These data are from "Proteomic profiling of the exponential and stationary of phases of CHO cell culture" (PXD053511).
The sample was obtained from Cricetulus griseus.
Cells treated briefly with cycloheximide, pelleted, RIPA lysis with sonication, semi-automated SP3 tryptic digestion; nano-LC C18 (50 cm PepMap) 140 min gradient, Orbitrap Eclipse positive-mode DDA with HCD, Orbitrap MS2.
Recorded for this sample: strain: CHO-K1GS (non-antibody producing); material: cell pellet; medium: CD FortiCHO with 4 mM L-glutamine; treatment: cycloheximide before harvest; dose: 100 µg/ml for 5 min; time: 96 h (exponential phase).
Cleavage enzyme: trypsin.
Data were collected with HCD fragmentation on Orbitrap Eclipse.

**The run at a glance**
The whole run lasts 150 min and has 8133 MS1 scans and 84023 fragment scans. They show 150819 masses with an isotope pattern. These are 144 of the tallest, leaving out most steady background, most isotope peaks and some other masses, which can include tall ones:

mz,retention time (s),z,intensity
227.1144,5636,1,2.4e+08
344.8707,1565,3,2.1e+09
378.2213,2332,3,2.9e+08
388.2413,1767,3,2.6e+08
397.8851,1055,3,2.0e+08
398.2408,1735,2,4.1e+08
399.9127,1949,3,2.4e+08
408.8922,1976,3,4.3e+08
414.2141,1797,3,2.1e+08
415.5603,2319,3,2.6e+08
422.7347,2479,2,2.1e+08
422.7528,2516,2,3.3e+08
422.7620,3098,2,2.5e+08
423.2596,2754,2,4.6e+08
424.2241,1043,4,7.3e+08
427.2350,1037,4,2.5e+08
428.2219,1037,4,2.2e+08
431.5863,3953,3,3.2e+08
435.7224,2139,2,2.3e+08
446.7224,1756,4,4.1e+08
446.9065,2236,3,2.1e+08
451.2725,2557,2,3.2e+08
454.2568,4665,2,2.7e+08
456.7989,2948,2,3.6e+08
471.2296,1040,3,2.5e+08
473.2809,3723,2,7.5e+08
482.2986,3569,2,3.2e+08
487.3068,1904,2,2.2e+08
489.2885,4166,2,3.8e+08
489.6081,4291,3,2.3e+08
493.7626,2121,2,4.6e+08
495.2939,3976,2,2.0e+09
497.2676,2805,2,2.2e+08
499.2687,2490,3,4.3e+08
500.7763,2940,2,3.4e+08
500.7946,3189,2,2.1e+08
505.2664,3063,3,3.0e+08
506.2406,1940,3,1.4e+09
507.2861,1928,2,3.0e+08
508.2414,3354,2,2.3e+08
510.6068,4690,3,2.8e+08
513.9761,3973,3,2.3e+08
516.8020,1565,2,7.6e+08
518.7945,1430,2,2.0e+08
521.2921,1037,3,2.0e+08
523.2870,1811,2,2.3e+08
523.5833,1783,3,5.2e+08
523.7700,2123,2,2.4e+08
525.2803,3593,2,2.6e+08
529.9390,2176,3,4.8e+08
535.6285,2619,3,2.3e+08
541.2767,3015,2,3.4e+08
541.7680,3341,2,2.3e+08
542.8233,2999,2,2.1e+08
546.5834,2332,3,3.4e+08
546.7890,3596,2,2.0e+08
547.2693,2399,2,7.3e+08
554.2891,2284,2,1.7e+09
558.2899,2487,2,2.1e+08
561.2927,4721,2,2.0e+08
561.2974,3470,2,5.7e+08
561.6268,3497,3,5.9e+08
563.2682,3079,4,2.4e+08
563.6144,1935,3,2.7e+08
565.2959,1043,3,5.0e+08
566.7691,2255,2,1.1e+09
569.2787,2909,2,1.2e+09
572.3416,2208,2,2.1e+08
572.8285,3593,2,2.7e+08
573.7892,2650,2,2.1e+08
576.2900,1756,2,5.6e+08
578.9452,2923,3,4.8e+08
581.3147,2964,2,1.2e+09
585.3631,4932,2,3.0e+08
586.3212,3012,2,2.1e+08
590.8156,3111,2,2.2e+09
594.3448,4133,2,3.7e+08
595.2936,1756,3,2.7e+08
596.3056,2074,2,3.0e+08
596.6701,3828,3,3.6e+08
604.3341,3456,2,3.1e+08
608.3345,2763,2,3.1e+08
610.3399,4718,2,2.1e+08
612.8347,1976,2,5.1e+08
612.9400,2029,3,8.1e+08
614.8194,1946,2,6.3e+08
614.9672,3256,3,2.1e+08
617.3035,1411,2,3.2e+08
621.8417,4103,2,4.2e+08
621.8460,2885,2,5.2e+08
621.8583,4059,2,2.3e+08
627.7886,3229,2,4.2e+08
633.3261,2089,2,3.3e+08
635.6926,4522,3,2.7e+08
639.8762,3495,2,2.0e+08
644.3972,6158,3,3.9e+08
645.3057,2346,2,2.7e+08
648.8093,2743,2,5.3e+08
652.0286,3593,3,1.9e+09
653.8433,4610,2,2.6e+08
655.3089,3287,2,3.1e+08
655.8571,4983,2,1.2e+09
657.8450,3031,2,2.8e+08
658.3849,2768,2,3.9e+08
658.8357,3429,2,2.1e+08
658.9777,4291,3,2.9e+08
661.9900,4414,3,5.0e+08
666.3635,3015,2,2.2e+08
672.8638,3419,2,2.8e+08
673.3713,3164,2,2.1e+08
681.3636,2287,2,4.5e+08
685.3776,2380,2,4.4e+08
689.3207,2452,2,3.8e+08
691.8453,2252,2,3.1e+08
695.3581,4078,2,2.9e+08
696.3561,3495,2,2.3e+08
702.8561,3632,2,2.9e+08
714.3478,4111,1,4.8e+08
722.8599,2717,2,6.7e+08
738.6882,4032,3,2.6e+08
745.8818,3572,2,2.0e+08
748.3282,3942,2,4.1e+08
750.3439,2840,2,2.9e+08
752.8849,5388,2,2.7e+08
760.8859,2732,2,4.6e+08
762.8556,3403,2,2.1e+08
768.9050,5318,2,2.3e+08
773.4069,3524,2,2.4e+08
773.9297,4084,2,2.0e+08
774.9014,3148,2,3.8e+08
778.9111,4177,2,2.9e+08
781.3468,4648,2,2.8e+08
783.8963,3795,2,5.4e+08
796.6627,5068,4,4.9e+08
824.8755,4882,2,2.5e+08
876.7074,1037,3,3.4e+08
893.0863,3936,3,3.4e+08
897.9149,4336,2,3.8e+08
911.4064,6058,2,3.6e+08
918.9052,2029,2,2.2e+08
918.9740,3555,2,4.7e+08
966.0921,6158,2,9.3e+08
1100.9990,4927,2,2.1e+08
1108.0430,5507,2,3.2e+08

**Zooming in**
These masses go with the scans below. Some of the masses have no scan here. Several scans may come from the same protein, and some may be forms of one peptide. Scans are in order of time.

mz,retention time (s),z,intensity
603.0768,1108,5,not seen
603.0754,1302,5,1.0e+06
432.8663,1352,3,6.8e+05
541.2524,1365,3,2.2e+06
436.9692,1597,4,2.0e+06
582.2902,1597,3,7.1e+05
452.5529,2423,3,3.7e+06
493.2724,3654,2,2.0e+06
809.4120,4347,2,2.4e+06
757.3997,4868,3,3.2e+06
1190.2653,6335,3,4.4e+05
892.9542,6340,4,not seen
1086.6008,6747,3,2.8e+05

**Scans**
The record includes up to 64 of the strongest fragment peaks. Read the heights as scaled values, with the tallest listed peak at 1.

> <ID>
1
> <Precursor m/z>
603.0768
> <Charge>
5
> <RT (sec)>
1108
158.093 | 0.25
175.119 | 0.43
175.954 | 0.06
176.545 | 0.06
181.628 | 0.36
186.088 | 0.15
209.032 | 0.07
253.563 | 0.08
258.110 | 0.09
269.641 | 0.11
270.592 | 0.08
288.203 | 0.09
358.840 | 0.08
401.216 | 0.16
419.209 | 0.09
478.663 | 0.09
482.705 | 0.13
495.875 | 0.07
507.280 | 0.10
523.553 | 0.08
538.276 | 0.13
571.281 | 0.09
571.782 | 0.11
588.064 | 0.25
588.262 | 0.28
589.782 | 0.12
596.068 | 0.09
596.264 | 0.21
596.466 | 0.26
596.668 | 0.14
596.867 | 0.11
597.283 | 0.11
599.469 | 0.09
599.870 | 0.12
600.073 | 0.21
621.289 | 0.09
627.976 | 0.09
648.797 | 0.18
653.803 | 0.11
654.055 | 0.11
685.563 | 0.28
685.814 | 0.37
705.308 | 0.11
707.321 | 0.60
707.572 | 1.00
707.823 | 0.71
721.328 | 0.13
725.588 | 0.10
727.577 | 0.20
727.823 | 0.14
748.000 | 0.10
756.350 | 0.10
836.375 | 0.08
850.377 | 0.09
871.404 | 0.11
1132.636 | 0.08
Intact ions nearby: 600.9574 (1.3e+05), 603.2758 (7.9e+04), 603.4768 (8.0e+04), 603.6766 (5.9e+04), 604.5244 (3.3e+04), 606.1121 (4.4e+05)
Matches:
1. NASEESQHKDTLC[+57.0215]SKDDASELQHPER: 0.90
Peak assignments:
ion	m/z
y_1+	175.12
a_2+	158.09
y_11++	648.80
y_3+	401.22
b_2+	186.09
y_4+	538.28
y_4++	269.64
p-H2O^5	599.47
y_14++	836.38

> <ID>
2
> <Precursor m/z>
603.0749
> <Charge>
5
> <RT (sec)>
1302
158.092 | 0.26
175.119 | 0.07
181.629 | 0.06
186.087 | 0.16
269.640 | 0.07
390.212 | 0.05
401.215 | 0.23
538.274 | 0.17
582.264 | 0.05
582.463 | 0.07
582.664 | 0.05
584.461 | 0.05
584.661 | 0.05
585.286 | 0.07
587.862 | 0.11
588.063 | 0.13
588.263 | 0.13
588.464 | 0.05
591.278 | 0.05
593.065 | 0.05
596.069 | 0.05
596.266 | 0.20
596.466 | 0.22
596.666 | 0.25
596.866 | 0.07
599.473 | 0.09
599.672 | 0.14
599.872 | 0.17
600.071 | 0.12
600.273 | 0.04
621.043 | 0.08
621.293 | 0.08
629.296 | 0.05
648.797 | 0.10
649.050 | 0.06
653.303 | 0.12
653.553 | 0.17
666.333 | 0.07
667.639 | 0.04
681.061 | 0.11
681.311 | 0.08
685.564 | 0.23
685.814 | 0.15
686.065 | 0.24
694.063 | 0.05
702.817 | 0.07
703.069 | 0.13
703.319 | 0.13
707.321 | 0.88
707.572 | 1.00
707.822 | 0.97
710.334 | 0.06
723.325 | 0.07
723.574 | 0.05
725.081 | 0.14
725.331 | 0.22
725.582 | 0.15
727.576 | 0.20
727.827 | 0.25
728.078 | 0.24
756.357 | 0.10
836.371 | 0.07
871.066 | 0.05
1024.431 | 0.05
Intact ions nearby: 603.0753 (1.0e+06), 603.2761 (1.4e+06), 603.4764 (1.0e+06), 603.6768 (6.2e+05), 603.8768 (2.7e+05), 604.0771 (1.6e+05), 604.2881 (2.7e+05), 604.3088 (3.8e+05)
Same precursor as scan 1, but 3 min later. The peaks in common include that scan's b_2+, y_1+, y_3+, y_4+, y_4++, y_11++ and y_14++.
Matches:
1. NASEESQHKDTLC[+57.0215]SKDDASELQHPER: 0.99
Peak assignments:
ion	m/z
a_2+	158.09
y_3+	401.22
y_4+	538.27
p-NH3^5 M+1	599.87
b_2+	186.09
p-NH3^5	599.67
p-NH3^5 M+2	600.07
y_11++	648.80
y_13++	756.36
p-H2O^5	599.47
y_14++	836.37
y_5+	666.33
y_1+	175.12
y_4++	269.64
y_18+++	710.33
y_6++	390.21
y_10++	591.28
y_16+++	629.30
p-NH3^5 M+3	600.27
y_17+++	667.64

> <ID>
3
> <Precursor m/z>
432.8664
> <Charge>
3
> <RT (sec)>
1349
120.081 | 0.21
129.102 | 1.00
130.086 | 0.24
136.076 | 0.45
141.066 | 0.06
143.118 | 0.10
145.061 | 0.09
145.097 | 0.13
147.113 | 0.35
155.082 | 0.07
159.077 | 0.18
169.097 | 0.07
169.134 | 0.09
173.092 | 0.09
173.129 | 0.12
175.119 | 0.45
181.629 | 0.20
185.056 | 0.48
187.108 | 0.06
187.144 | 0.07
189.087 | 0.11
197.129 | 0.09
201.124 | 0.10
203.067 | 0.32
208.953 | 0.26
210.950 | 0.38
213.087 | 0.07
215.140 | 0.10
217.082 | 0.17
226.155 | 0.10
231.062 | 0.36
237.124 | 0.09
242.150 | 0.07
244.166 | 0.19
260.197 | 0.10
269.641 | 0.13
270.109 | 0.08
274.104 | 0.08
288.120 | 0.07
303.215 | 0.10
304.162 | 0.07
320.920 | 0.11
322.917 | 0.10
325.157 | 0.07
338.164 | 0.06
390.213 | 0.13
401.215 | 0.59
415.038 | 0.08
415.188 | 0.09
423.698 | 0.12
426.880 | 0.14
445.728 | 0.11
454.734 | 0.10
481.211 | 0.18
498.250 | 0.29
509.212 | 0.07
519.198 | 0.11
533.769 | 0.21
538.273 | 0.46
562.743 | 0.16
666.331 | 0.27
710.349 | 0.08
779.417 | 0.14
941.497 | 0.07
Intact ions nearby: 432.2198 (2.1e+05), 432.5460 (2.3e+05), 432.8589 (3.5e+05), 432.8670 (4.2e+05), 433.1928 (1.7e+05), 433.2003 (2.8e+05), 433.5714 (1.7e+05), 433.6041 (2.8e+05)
Against scan 2, the neutral mass is about 1714.76 Da lighter. Shared peaks include that scan's y_1+, y_3+, y_4+, y_4++, y_5+ and y_6++.
Matches:
1. DDASELQHPER: 0.99
Peak assignments:
ion	m/z
y_3+	401.22
y_4+	538.27
y_1+	175.12
b_2+	231.06
a_2+	203.07
y_8++	498.25
y_5+	666.33
y_9++	533.77
y_6+	779.42
y_6++	390.21
y_4++	269.64
y_7-H2O++	445.73
y_7++	454.73
a_3+	274.10
ASE-H2O internal	270.11
y_2+	304.16
y_5-NH3++	325.16
ASE internal	288.12

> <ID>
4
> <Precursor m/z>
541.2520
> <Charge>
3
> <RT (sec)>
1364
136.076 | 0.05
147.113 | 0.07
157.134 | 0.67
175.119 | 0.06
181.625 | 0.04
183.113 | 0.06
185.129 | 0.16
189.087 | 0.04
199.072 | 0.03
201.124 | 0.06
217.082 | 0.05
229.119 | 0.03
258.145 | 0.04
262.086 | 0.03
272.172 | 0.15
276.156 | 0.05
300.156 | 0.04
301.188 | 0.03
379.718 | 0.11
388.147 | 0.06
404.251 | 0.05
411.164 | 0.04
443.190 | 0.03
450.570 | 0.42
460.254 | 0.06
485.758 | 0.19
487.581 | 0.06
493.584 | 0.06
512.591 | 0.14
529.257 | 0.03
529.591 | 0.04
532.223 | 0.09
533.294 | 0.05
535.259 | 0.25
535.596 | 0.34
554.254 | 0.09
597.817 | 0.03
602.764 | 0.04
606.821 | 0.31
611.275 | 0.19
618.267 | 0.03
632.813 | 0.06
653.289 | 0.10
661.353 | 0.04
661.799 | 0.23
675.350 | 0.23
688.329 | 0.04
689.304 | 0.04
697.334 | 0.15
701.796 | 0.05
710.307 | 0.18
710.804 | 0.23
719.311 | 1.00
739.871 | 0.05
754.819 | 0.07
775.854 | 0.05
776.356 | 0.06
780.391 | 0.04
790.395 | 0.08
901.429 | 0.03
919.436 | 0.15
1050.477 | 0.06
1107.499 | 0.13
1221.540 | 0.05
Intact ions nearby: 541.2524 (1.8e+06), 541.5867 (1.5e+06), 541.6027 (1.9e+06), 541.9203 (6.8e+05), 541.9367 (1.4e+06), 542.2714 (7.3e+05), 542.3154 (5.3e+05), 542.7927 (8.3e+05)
Matches:
1. AIDTNGMEEQEKEK: 0.99
Peak assignments:
ion	m/z
y_12++	719.31
a_2+	157.13
y_12-NH3++	710.80
y_11++	661.80
y_10++	611.28
y_12-H2O++	710.31
b_2+	185.13
y_7+	919.44
y_9+	1107.50
y_11-NH3++	653.29
y_9++	554.25
y_6+	790.40
y_1+	147.11
DTNG internal	388.15
y_8+	1050.48
y_13++ M+1	776.36
ID-CO internal	201.12
y_10+	1221.54
y_3+	404.25
DT internal	217.08
y_2+	276.16
y_4+	533.29
y_13++	775.85
DT-CO internal	189.09
y_10-NH3++	602.76
y_5+	661.35
y_2-H2O+	258.15
b_3+	300.16
y_7-H2O+	901.43
DT-H2O internal	199.07
ID internal	229.12

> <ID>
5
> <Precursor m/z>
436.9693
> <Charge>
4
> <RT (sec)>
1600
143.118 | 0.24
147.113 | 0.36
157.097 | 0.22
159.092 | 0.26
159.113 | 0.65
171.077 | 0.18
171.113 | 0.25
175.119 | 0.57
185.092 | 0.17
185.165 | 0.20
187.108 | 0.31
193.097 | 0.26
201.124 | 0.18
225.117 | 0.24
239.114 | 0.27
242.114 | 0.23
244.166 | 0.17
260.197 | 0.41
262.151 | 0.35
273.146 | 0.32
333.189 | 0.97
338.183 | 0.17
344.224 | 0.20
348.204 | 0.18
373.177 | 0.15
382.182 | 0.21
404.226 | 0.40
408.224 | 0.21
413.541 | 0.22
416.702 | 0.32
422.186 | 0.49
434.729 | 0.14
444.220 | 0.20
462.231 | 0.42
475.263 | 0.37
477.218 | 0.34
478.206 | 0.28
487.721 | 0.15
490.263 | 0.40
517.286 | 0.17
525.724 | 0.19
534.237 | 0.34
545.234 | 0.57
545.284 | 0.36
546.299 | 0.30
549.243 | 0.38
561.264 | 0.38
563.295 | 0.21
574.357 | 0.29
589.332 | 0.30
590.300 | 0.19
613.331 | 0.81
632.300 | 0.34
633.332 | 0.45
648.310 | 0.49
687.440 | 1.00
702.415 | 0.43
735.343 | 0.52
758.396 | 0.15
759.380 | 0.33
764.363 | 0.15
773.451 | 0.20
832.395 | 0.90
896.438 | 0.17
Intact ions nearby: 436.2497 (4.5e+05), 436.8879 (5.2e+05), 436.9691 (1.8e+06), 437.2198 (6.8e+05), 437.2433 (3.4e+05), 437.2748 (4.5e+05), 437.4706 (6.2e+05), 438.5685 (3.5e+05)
Matches:
1. QQTHAPLHPSWEASR: 0.99
Peak assignments:
ion	m/z
y_3+	333.19
y_7+	832.40
y_1+	175.12
y_6+	735.34
y_5+	648.31
y_4+	462.23
b_5-NH3+	549.24
y_2+	262.15
b_4-H2O+	477.22
b_7-NH3+	759.38
y_7++	416.70
b_4-NH3+	478.21
b_2-H2O+	239.11
Imm-W	159.09
y_4-H2O+	444.22
y_10++	590.30
PLH internal	348.20
b_8-NH3+	896.44
b_7-H2O+	758.40

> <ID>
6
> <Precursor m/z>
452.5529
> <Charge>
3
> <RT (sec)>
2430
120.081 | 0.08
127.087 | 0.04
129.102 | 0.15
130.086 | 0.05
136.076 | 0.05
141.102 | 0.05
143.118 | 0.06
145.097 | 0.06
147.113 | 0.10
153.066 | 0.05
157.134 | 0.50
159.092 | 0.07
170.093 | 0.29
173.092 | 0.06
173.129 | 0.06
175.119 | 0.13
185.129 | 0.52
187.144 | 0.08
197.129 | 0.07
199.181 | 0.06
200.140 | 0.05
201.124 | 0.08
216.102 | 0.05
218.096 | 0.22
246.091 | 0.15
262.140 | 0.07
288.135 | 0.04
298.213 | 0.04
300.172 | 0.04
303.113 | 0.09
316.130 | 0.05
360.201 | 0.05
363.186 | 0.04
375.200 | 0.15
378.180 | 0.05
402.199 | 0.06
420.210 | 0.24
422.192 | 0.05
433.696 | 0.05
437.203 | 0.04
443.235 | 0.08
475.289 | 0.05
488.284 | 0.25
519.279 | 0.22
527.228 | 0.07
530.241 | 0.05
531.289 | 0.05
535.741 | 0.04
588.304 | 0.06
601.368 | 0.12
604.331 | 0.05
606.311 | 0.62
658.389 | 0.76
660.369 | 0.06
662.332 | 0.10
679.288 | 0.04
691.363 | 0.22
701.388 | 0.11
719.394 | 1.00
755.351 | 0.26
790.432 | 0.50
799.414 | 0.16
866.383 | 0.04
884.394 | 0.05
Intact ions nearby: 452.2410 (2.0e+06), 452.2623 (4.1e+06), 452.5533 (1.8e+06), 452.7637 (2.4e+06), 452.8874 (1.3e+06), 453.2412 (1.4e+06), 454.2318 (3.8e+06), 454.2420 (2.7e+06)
Matches:
1. ATIWEPQHMDK: 0.90
Peak assignments:
ion	m/z
y_6+	755.35
y_1-H2O+	129.10
y_1+	147.11
Imm-W	159.09
y_2+	262.14
y_8-NH3++	527.23
a_2+	145.10
b_2+	173.09
y_7-H2O++	433.70
y_4+	530.24
y_6++	378.18
y_7+	884.39
y_1-NH3+	130.09
y_8++	535.74
y_7-H2O+	866.38
Likely also present: LALSVGTDK [z=2] - b_2+ 185.13, b_3+ 298.21, y_3+ 363.19, y_4+ 420.21, y_5+ 519.28, y_6+ 606.31, y_7+ 719.39, y_8+ 790.43

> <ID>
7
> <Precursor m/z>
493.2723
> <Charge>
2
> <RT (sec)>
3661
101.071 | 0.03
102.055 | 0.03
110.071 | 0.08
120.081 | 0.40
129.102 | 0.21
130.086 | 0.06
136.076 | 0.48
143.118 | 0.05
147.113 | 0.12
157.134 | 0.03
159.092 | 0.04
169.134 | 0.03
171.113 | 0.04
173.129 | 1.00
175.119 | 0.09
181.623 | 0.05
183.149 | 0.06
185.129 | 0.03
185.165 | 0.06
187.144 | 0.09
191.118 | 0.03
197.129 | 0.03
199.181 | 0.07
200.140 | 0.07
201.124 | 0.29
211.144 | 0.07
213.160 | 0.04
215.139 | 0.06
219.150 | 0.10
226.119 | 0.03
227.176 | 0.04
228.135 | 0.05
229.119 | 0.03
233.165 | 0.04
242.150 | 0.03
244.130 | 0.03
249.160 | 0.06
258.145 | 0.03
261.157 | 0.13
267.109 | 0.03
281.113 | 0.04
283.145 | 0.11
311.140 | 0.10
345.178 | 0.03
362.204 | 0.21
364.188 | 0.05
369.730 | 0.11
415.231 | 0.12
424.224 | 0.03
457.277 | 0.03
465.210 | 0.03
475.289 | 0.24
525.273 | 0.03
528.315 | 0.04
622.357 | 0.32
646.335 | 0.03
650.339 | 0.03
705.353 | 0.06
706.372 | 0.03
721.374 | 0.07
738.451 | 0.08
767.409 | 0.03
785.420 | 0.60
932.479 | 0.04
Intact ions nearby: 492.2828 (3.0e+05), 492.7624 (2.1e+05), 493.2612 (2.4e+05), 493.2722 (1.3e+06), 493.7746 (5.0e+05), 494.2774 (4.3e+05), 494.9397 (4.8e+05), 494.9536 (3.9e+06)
Matches:
1. SLYFLTNK: 0.99
Peak assignments:
ion	m/z
a_2+	173.13
y_6+	785.42
Imm-Y	136.08
Imm-F	120.08
y_5+	622.36
b_2+	201.12
y_4+	475.29
y_3+	362.20
y_1-H2O+	129.10
y_2+	261.16
y_1+	147.11
YF-CO internal	283.15
YF internal	311.14
LT-CO internal	187.14
LT internal	215.14
y_1-NH3+	130.09
b_3+	364.19
y_3-NH3+	345.18
y_2-NH3+	244.13
LYF internal	424.22
y_6-H2O+	767.41
LT-H2O internal	197.13
YFLT internal	525.27
y_4-H2O+	457.28

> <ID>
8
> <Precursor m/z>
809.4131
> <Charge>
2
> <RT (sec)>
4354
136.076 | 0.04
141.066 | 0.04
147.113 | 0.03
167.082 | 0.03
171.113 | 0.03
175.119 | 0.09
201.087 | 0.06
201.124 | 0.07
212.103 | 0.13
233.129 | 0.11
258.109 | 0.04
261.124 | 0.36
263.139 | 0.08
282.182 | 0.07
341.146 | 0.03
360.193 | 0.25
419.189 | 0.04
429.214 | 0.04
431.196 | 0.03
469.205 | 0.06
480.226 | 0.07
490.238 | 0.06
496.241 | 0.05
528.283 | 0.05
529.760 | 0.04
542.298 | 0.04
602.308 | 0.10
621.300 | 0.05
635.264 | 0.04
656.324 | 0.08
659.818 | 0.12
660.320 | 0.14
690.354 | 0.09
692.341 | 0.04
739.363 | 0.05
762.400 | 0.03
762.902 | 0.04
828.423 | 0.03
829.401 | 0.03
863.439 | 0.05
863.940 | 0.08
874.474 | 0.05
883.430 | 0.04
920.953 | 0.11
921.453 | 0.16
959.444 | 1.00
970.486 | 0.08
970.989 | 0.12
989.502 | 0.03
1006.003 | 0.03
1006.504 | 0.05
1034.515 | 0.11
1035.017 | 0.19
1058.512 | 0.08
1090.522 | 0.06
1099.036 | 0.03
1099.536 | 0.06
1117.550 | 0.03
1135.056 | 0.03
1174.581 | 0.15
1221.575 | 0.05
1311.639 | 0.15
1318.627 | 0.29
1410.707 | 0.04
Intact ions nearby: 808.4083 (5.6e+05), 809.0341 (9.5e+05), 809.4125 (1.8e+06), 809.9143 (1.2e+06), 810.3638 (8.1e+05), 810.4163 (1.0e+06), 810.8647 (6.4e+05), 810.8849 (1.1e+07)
Matches:
1. LSVPYVPQVTDEDR: 0.99
Peak assignments:
ion	m/z
y_8+	959.44
y_11+	1318.63
VPY internal	360.19
b_12-NH3+	1311.64
y_11++ M+1	660.32
y_11++	659.82
y_1+	175.12
y_9+	1058.51
y_8++	480.23
b_3-H2O+	282.18
b_2+	201.12
y_10+	1221.58
Imm-Y	136.08
y_3+	419.19
y_9++	529.76
b_5-H2O+	542.30
y_5+	635.26
Likely also present: GTAEGAVDAMLVHGQDAITVSNGGR [z=3] - y_5+ 490.24, y_7+ 690.35, y_9+ 874.47, y_10+ 989.50, y_12+ 1174.58, y_14+ 1410.71

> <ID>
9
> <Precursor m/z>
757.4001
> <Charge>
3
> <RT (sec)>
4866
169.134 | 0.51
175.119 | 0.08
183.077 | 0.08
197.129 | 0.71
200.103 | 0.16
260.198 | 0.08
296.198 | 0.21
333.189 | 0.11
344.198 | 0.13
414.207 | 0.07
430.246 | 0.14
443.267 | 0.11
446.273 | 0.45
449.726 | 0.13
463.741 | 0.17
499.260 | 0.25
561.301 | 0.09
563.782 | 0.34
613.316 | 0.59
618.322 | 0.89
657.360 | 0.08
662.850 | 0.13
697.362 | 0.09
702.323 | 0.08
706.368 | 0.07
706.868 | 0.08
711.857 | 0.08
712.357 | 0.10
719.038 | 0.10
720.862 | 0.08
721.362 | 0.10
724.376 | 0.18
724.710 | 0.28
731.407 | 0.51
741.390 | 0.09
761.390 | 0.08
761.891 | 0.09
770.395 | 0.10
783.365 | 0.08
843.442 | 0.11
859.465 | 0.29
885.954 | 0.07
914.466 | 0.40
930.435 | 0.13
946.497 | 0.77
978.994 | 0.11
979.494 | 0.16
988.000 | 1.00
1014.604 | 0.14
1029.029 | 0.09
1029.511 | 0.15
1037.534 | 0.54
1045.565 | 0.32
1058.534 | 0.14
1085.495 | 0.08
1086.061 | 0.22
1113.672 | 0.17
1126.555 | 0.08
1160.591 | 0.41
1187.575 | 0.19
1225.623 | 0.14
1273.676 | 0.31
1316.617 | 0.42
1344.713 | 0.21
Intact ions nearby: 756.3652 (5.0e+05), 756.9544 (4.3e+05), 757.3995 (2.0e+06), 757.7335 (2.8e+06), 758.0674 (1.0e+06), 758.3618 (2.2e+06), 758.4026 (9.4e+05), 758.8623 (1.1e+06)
Matches:
1. VPVFGTSTHALDVSQLGDLGTR: 0.99
Peak assignments:
ion	m/z
y_19++	988.00
y_6+	618.32
y_9+	946.50
b_2+	197.13
b_12++	613.32
y_20++	1037.53
a_2+	169.13
y_7+	731.41
y_4+	446.27
y_11+	1160.59
y_18++	914.47
y_10+	1045.57
y_12+	1273.68
y_8+	859.47
y_21+++ M+1	724.71
b_10++	499.26
y_21++	1086.06
y_13+	1344.71
b_3+	296.20
y_21+++	724.38
b_9++	463.74
b_10-H2O+	979.49
b_12+	1225.62
PVF internal	344.20
b_13++	662.85
y_19-H2O++	978.99
y_3+	333.19
b_4+	443.27
b_15++	770.40
y_14++	741.39
y_20-NH3++	1029.03
y_5+	561.30
b_14-H2O++	697.36
b_15-H2O++ M+1	761.89
y_1+	175.12
b_14++ M+1	706.87
b_15-H2O++	761.39
y_17++	885.95
b_14++	706.37
Likely also present: AQEENTWFSYLK [z=2] - b_2+ 200.10, y_2+ 260.20, y_5+ 657.36, y_6+ 843.44, y_8+ 1058.53, y_9+ 1187.58, y_10+ 1316.62

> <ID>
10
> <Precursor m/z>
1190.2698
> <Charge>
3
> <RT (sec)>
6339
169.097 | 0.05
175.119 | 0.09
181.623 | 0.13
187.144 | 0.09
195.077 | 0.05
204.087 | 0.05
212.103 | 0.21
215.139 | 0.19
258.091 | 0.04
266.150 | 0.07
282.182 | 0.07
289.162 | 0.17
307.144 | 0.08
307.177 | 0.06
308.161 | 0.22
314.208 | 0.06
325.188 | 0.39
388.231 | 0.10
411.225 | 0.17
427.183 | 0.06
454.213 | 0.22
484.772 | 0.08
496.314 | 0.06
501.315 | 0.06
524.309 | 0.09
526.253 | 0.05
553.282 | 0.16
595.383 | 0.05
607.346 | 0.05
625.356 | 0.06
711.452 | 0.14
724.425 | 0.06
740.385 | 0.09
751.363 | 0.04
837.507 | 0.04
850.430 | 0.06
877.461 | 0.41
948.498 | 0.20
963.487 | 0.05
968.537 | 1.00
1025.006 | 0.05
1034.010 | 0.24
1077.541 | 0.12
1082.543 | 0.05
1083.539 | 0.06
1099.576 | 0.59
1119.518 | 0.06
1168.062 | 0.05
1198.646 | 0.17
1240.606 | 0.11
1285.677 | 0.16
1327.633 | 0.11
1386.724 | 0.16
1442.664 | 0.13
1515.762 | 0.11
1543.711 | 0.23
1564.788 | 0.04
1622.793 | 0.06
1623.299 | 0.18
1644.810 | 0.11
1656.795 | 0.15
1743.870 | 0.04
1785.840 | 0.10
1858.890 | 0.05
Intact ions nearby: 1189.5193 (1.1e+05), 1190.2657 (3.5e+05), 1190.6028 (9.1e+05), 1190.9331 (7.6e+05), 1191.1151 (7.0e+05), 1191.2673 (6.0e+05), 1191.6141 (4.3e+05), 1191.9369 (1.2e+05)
Matches:
1. NPLPEAEVGKLEESAFNVEETSVMPC[+57.0215]PLLVGGR: 0.90
Peak assignments:
ion	m/z
y_9+	968.54
y_10+	1099.58
b_3+	325.19
b_3-NH3+	308.16
b_2+	212.10
y_30++ M+1	1623.30
LPEA internal	411.23
y_3+	289.16
y_11+	1198.65
y_12+	1285.68
y_13+	1386.72
y_7+	711.45
y_15+	1644.81
y_14+	1515.76
y_4+	388.23
y_1+	175.12
y_9++	484.77
y_30++	1622.79
PEAE internal	427.18
b_3-H2O+	307.18
y_5+	501.32
y_10-NH3+ M+1	1083.54
b_8+	850.43
y_10-NH3+	1082.54
b_2-NH3+	195.08
PEAEV internal	526.25
y_16+	1743.87
b_7+	751.36
PC[+57.0215] internal	258.09
b_15+	1564.79

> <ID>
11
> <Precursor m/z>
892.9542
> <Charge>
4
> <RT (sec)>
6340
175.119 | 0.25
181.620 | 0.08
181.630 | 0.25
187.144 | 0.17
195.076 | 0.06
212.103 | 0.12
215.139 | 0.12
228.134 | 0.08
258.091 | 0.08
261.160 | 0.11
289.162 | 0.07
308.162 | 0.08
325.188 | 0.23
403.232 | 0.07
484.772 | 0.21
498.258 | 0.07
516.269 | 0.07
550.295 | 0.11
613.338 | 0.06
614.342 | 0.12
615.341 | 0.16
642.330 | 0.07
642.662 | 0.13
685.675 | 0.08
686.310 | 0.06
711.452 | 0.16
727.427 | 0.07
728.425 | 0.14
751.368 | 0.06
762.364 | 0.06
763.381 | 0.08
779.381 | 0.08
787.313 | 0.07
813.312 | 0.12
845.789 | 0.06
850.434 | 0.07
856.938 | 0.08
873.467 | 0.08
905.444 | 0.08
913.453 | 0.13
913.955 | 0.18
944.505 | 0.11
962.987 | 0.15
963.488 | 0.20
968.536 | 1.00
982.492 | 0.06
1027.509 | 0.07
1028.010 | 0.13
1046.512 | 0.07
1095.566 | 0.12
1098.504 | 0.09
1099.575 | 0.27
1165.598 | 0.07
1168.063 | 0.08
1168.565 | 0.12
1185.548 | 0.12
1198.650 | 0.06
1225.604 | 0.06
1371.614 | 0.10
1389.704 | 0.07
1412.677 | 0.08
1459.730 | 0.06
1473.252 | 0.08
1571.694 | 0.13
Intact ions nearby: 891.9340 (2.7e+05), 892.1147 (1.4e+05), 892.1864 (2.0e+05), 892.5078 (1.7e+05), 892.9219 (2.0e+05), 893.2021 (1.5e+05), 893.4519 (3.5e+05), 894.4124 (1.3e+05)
Same neutral mass as scan 10, in a different charge state and at about the same time. Recurring here: scan 10's b_8+, y_1+, y_3+, y_7+, y_9+, y_9++, y_10+ and y_11+.
Matches:
1. NPLPEAEVGKLEESAFNVEETSVMPC[+57.0215]PLLVGGR: 0.90
Peak assignments:
ion	m/z
y_9+	968.54
y_10+	1099.58
y_1+	175.12
b_3+	325.19
y_9++	484.77
b_18++ M+1	963.49
b_17++ M+1	913.96
y_7+	711.45
b_18++	962.99
b_17++	913.45
b_19++ M+1	1028.01
b_2+	212.10
y_10++	550.30
PC[+57.0215] internal	258.09
b_3-NH3+	308.16
y_3+	289.16
b_8+	850.43
b_13-NH3+	1389.70
b_19++	1027.51
y_11+	1198.65
b_2-NH3+	195.08
b_7+	751.37

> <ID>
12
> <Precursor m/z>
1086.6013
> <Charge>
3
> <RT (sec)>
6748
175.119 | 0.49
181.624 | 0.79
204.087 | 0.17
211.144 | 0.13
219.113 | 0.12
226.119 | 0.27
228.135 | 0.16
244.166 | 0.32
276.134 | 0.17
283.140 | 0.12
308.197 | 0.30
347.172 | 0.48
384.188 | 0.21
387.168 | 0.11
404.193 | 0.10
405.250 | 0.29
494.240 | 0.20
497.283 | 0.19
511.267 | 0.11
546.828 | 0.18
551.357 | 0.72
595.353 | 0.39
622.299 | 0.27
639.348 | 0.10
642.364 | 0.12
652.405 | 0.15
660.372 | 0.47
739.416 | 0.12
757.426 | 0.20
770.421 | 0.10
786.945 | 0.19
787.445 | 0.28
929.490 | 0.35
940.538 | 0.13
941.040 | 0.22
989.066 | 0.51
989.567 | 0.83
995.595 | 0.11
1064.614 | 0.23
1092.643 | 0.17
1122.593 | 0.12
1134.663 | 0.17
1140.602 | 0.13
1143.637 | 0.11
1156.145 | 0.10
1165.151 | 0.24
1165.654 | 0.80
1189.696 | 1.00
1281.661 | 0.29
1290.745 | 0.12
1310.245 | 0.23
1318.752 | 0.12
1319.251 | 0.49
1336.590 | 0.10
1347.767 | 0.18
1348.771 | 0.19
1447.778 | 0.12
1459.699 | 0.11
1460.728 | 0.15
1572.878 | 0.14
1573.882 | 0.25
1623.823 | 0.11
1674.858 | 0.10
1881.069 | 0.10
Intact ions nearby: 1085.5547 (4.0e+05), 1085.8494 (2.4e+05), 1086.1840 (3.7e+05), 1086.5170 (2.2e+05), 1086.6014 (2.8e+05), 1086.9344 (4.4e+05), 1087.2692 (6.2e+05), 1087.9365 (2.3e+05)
Matches:
1. AFQFQPPLPPGTPPPLPQGTPPPVFTPPLPK: 0.99
Peak assignments:
ion	m/z
y_11+	1189.70
y_19++ M+1	989.57
y_5+	551.36
y_19++	989.07
b_3+	347.17
y_11++	595.35
b_8+	929.49
y_2+	244.17
PPL internal	308.20
b_12+	1281.66
PPLP internal	405.25
y_15++ M+1	787.45
b_5+	622.30
QP internal	226.12
y_15+ M+1	1573.88
y_23++	1165.15
y_26-NH3++	1310.25
y_18++ M+1	941.04
PQGT internal	384.19
b_4+	494.24
y_15++	786.95
y_13+ M+1	1348.77
y_10++	546.83
y_13+	1347.77
FQ internal	276.13
y_10+	1092.64
y_6+	652.41
y_15+	1572.88
y_18++	940.54
PL internal	211.14
y_26++	1318.75
PQG internal	283.14
y_12+	1290.75
b_2+	219.11
y_9+	995.60
y_23-H2O++	1156.15
QFQ internal	404.19
PPPVFT internal	639.35

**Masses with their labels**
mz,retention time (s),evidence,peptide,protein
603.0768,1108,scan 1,NASEESQHKDTLC[+57.0215]SKDDASELQHPER,Srfbp1
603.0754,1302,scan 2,NASEESQHKDTLC[+57.0215]SKDDASELQHPER,Srfbp1
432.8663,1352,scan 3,DDASELQHPER,Srfbp1
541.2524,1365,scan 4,AIDTNGMEEQEKEK,Protein EFR3 homolog A (A0A9J7K9S2)
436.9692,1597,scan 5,QQTHAPLHPSWEASR,Srfbp1
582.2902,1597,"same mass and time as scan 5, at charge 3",QQTHAPLHPSWEASR,Srfbp1
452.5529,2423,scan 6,ATIWEPQHMDK,Protein EFR3 homolog A (A0A9J7K9S2)
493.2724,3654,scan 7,SLYFLTNK,Protein EFR3 homolog A (A0A9J7K9S2)
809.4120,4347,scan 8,LSVPYVPQVTDEDR,Protein EFR3 homolog A (A0A9J7K9S2)
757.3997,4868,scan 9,VPVFGTSTHALDVSQLGDLGTR,Protein EFR3 homolog A (A0A9J7K9S2)
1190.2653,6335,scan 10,NPLPEAEVGKLEESAFNVEETSVMPC[+57.0215]PLLVGGR,Sfswap
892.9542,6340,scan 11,NPLPEAEVGKLEESAFNVEETSVMPC[+57.0215]PLLVGGR,Sfswap
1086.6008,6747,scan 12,AFQFQPPLPPGTPPPLPQGTPPPVFTPPLPK,Zinc finger CCHC domain-containing protein 8 (A0A061I7G8)

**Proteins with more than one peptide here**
- Scans 1, 2, 3 and 5: 3 peptides of Serum response factor-binding protein 1 (Srfbp1, A0A3L7I6E9). These scans cover residues 148-173 and 405-419 of its 440 residues.
- Scans 4, 6, 7, 8 and 9: 5 peptides of Protein EFR3 homolog A (LOC103158858, A0A9J7K9S2). These scans cover residues 197-207, 418-439, 666-673, 688-701 and 743-756 of its 830 residues.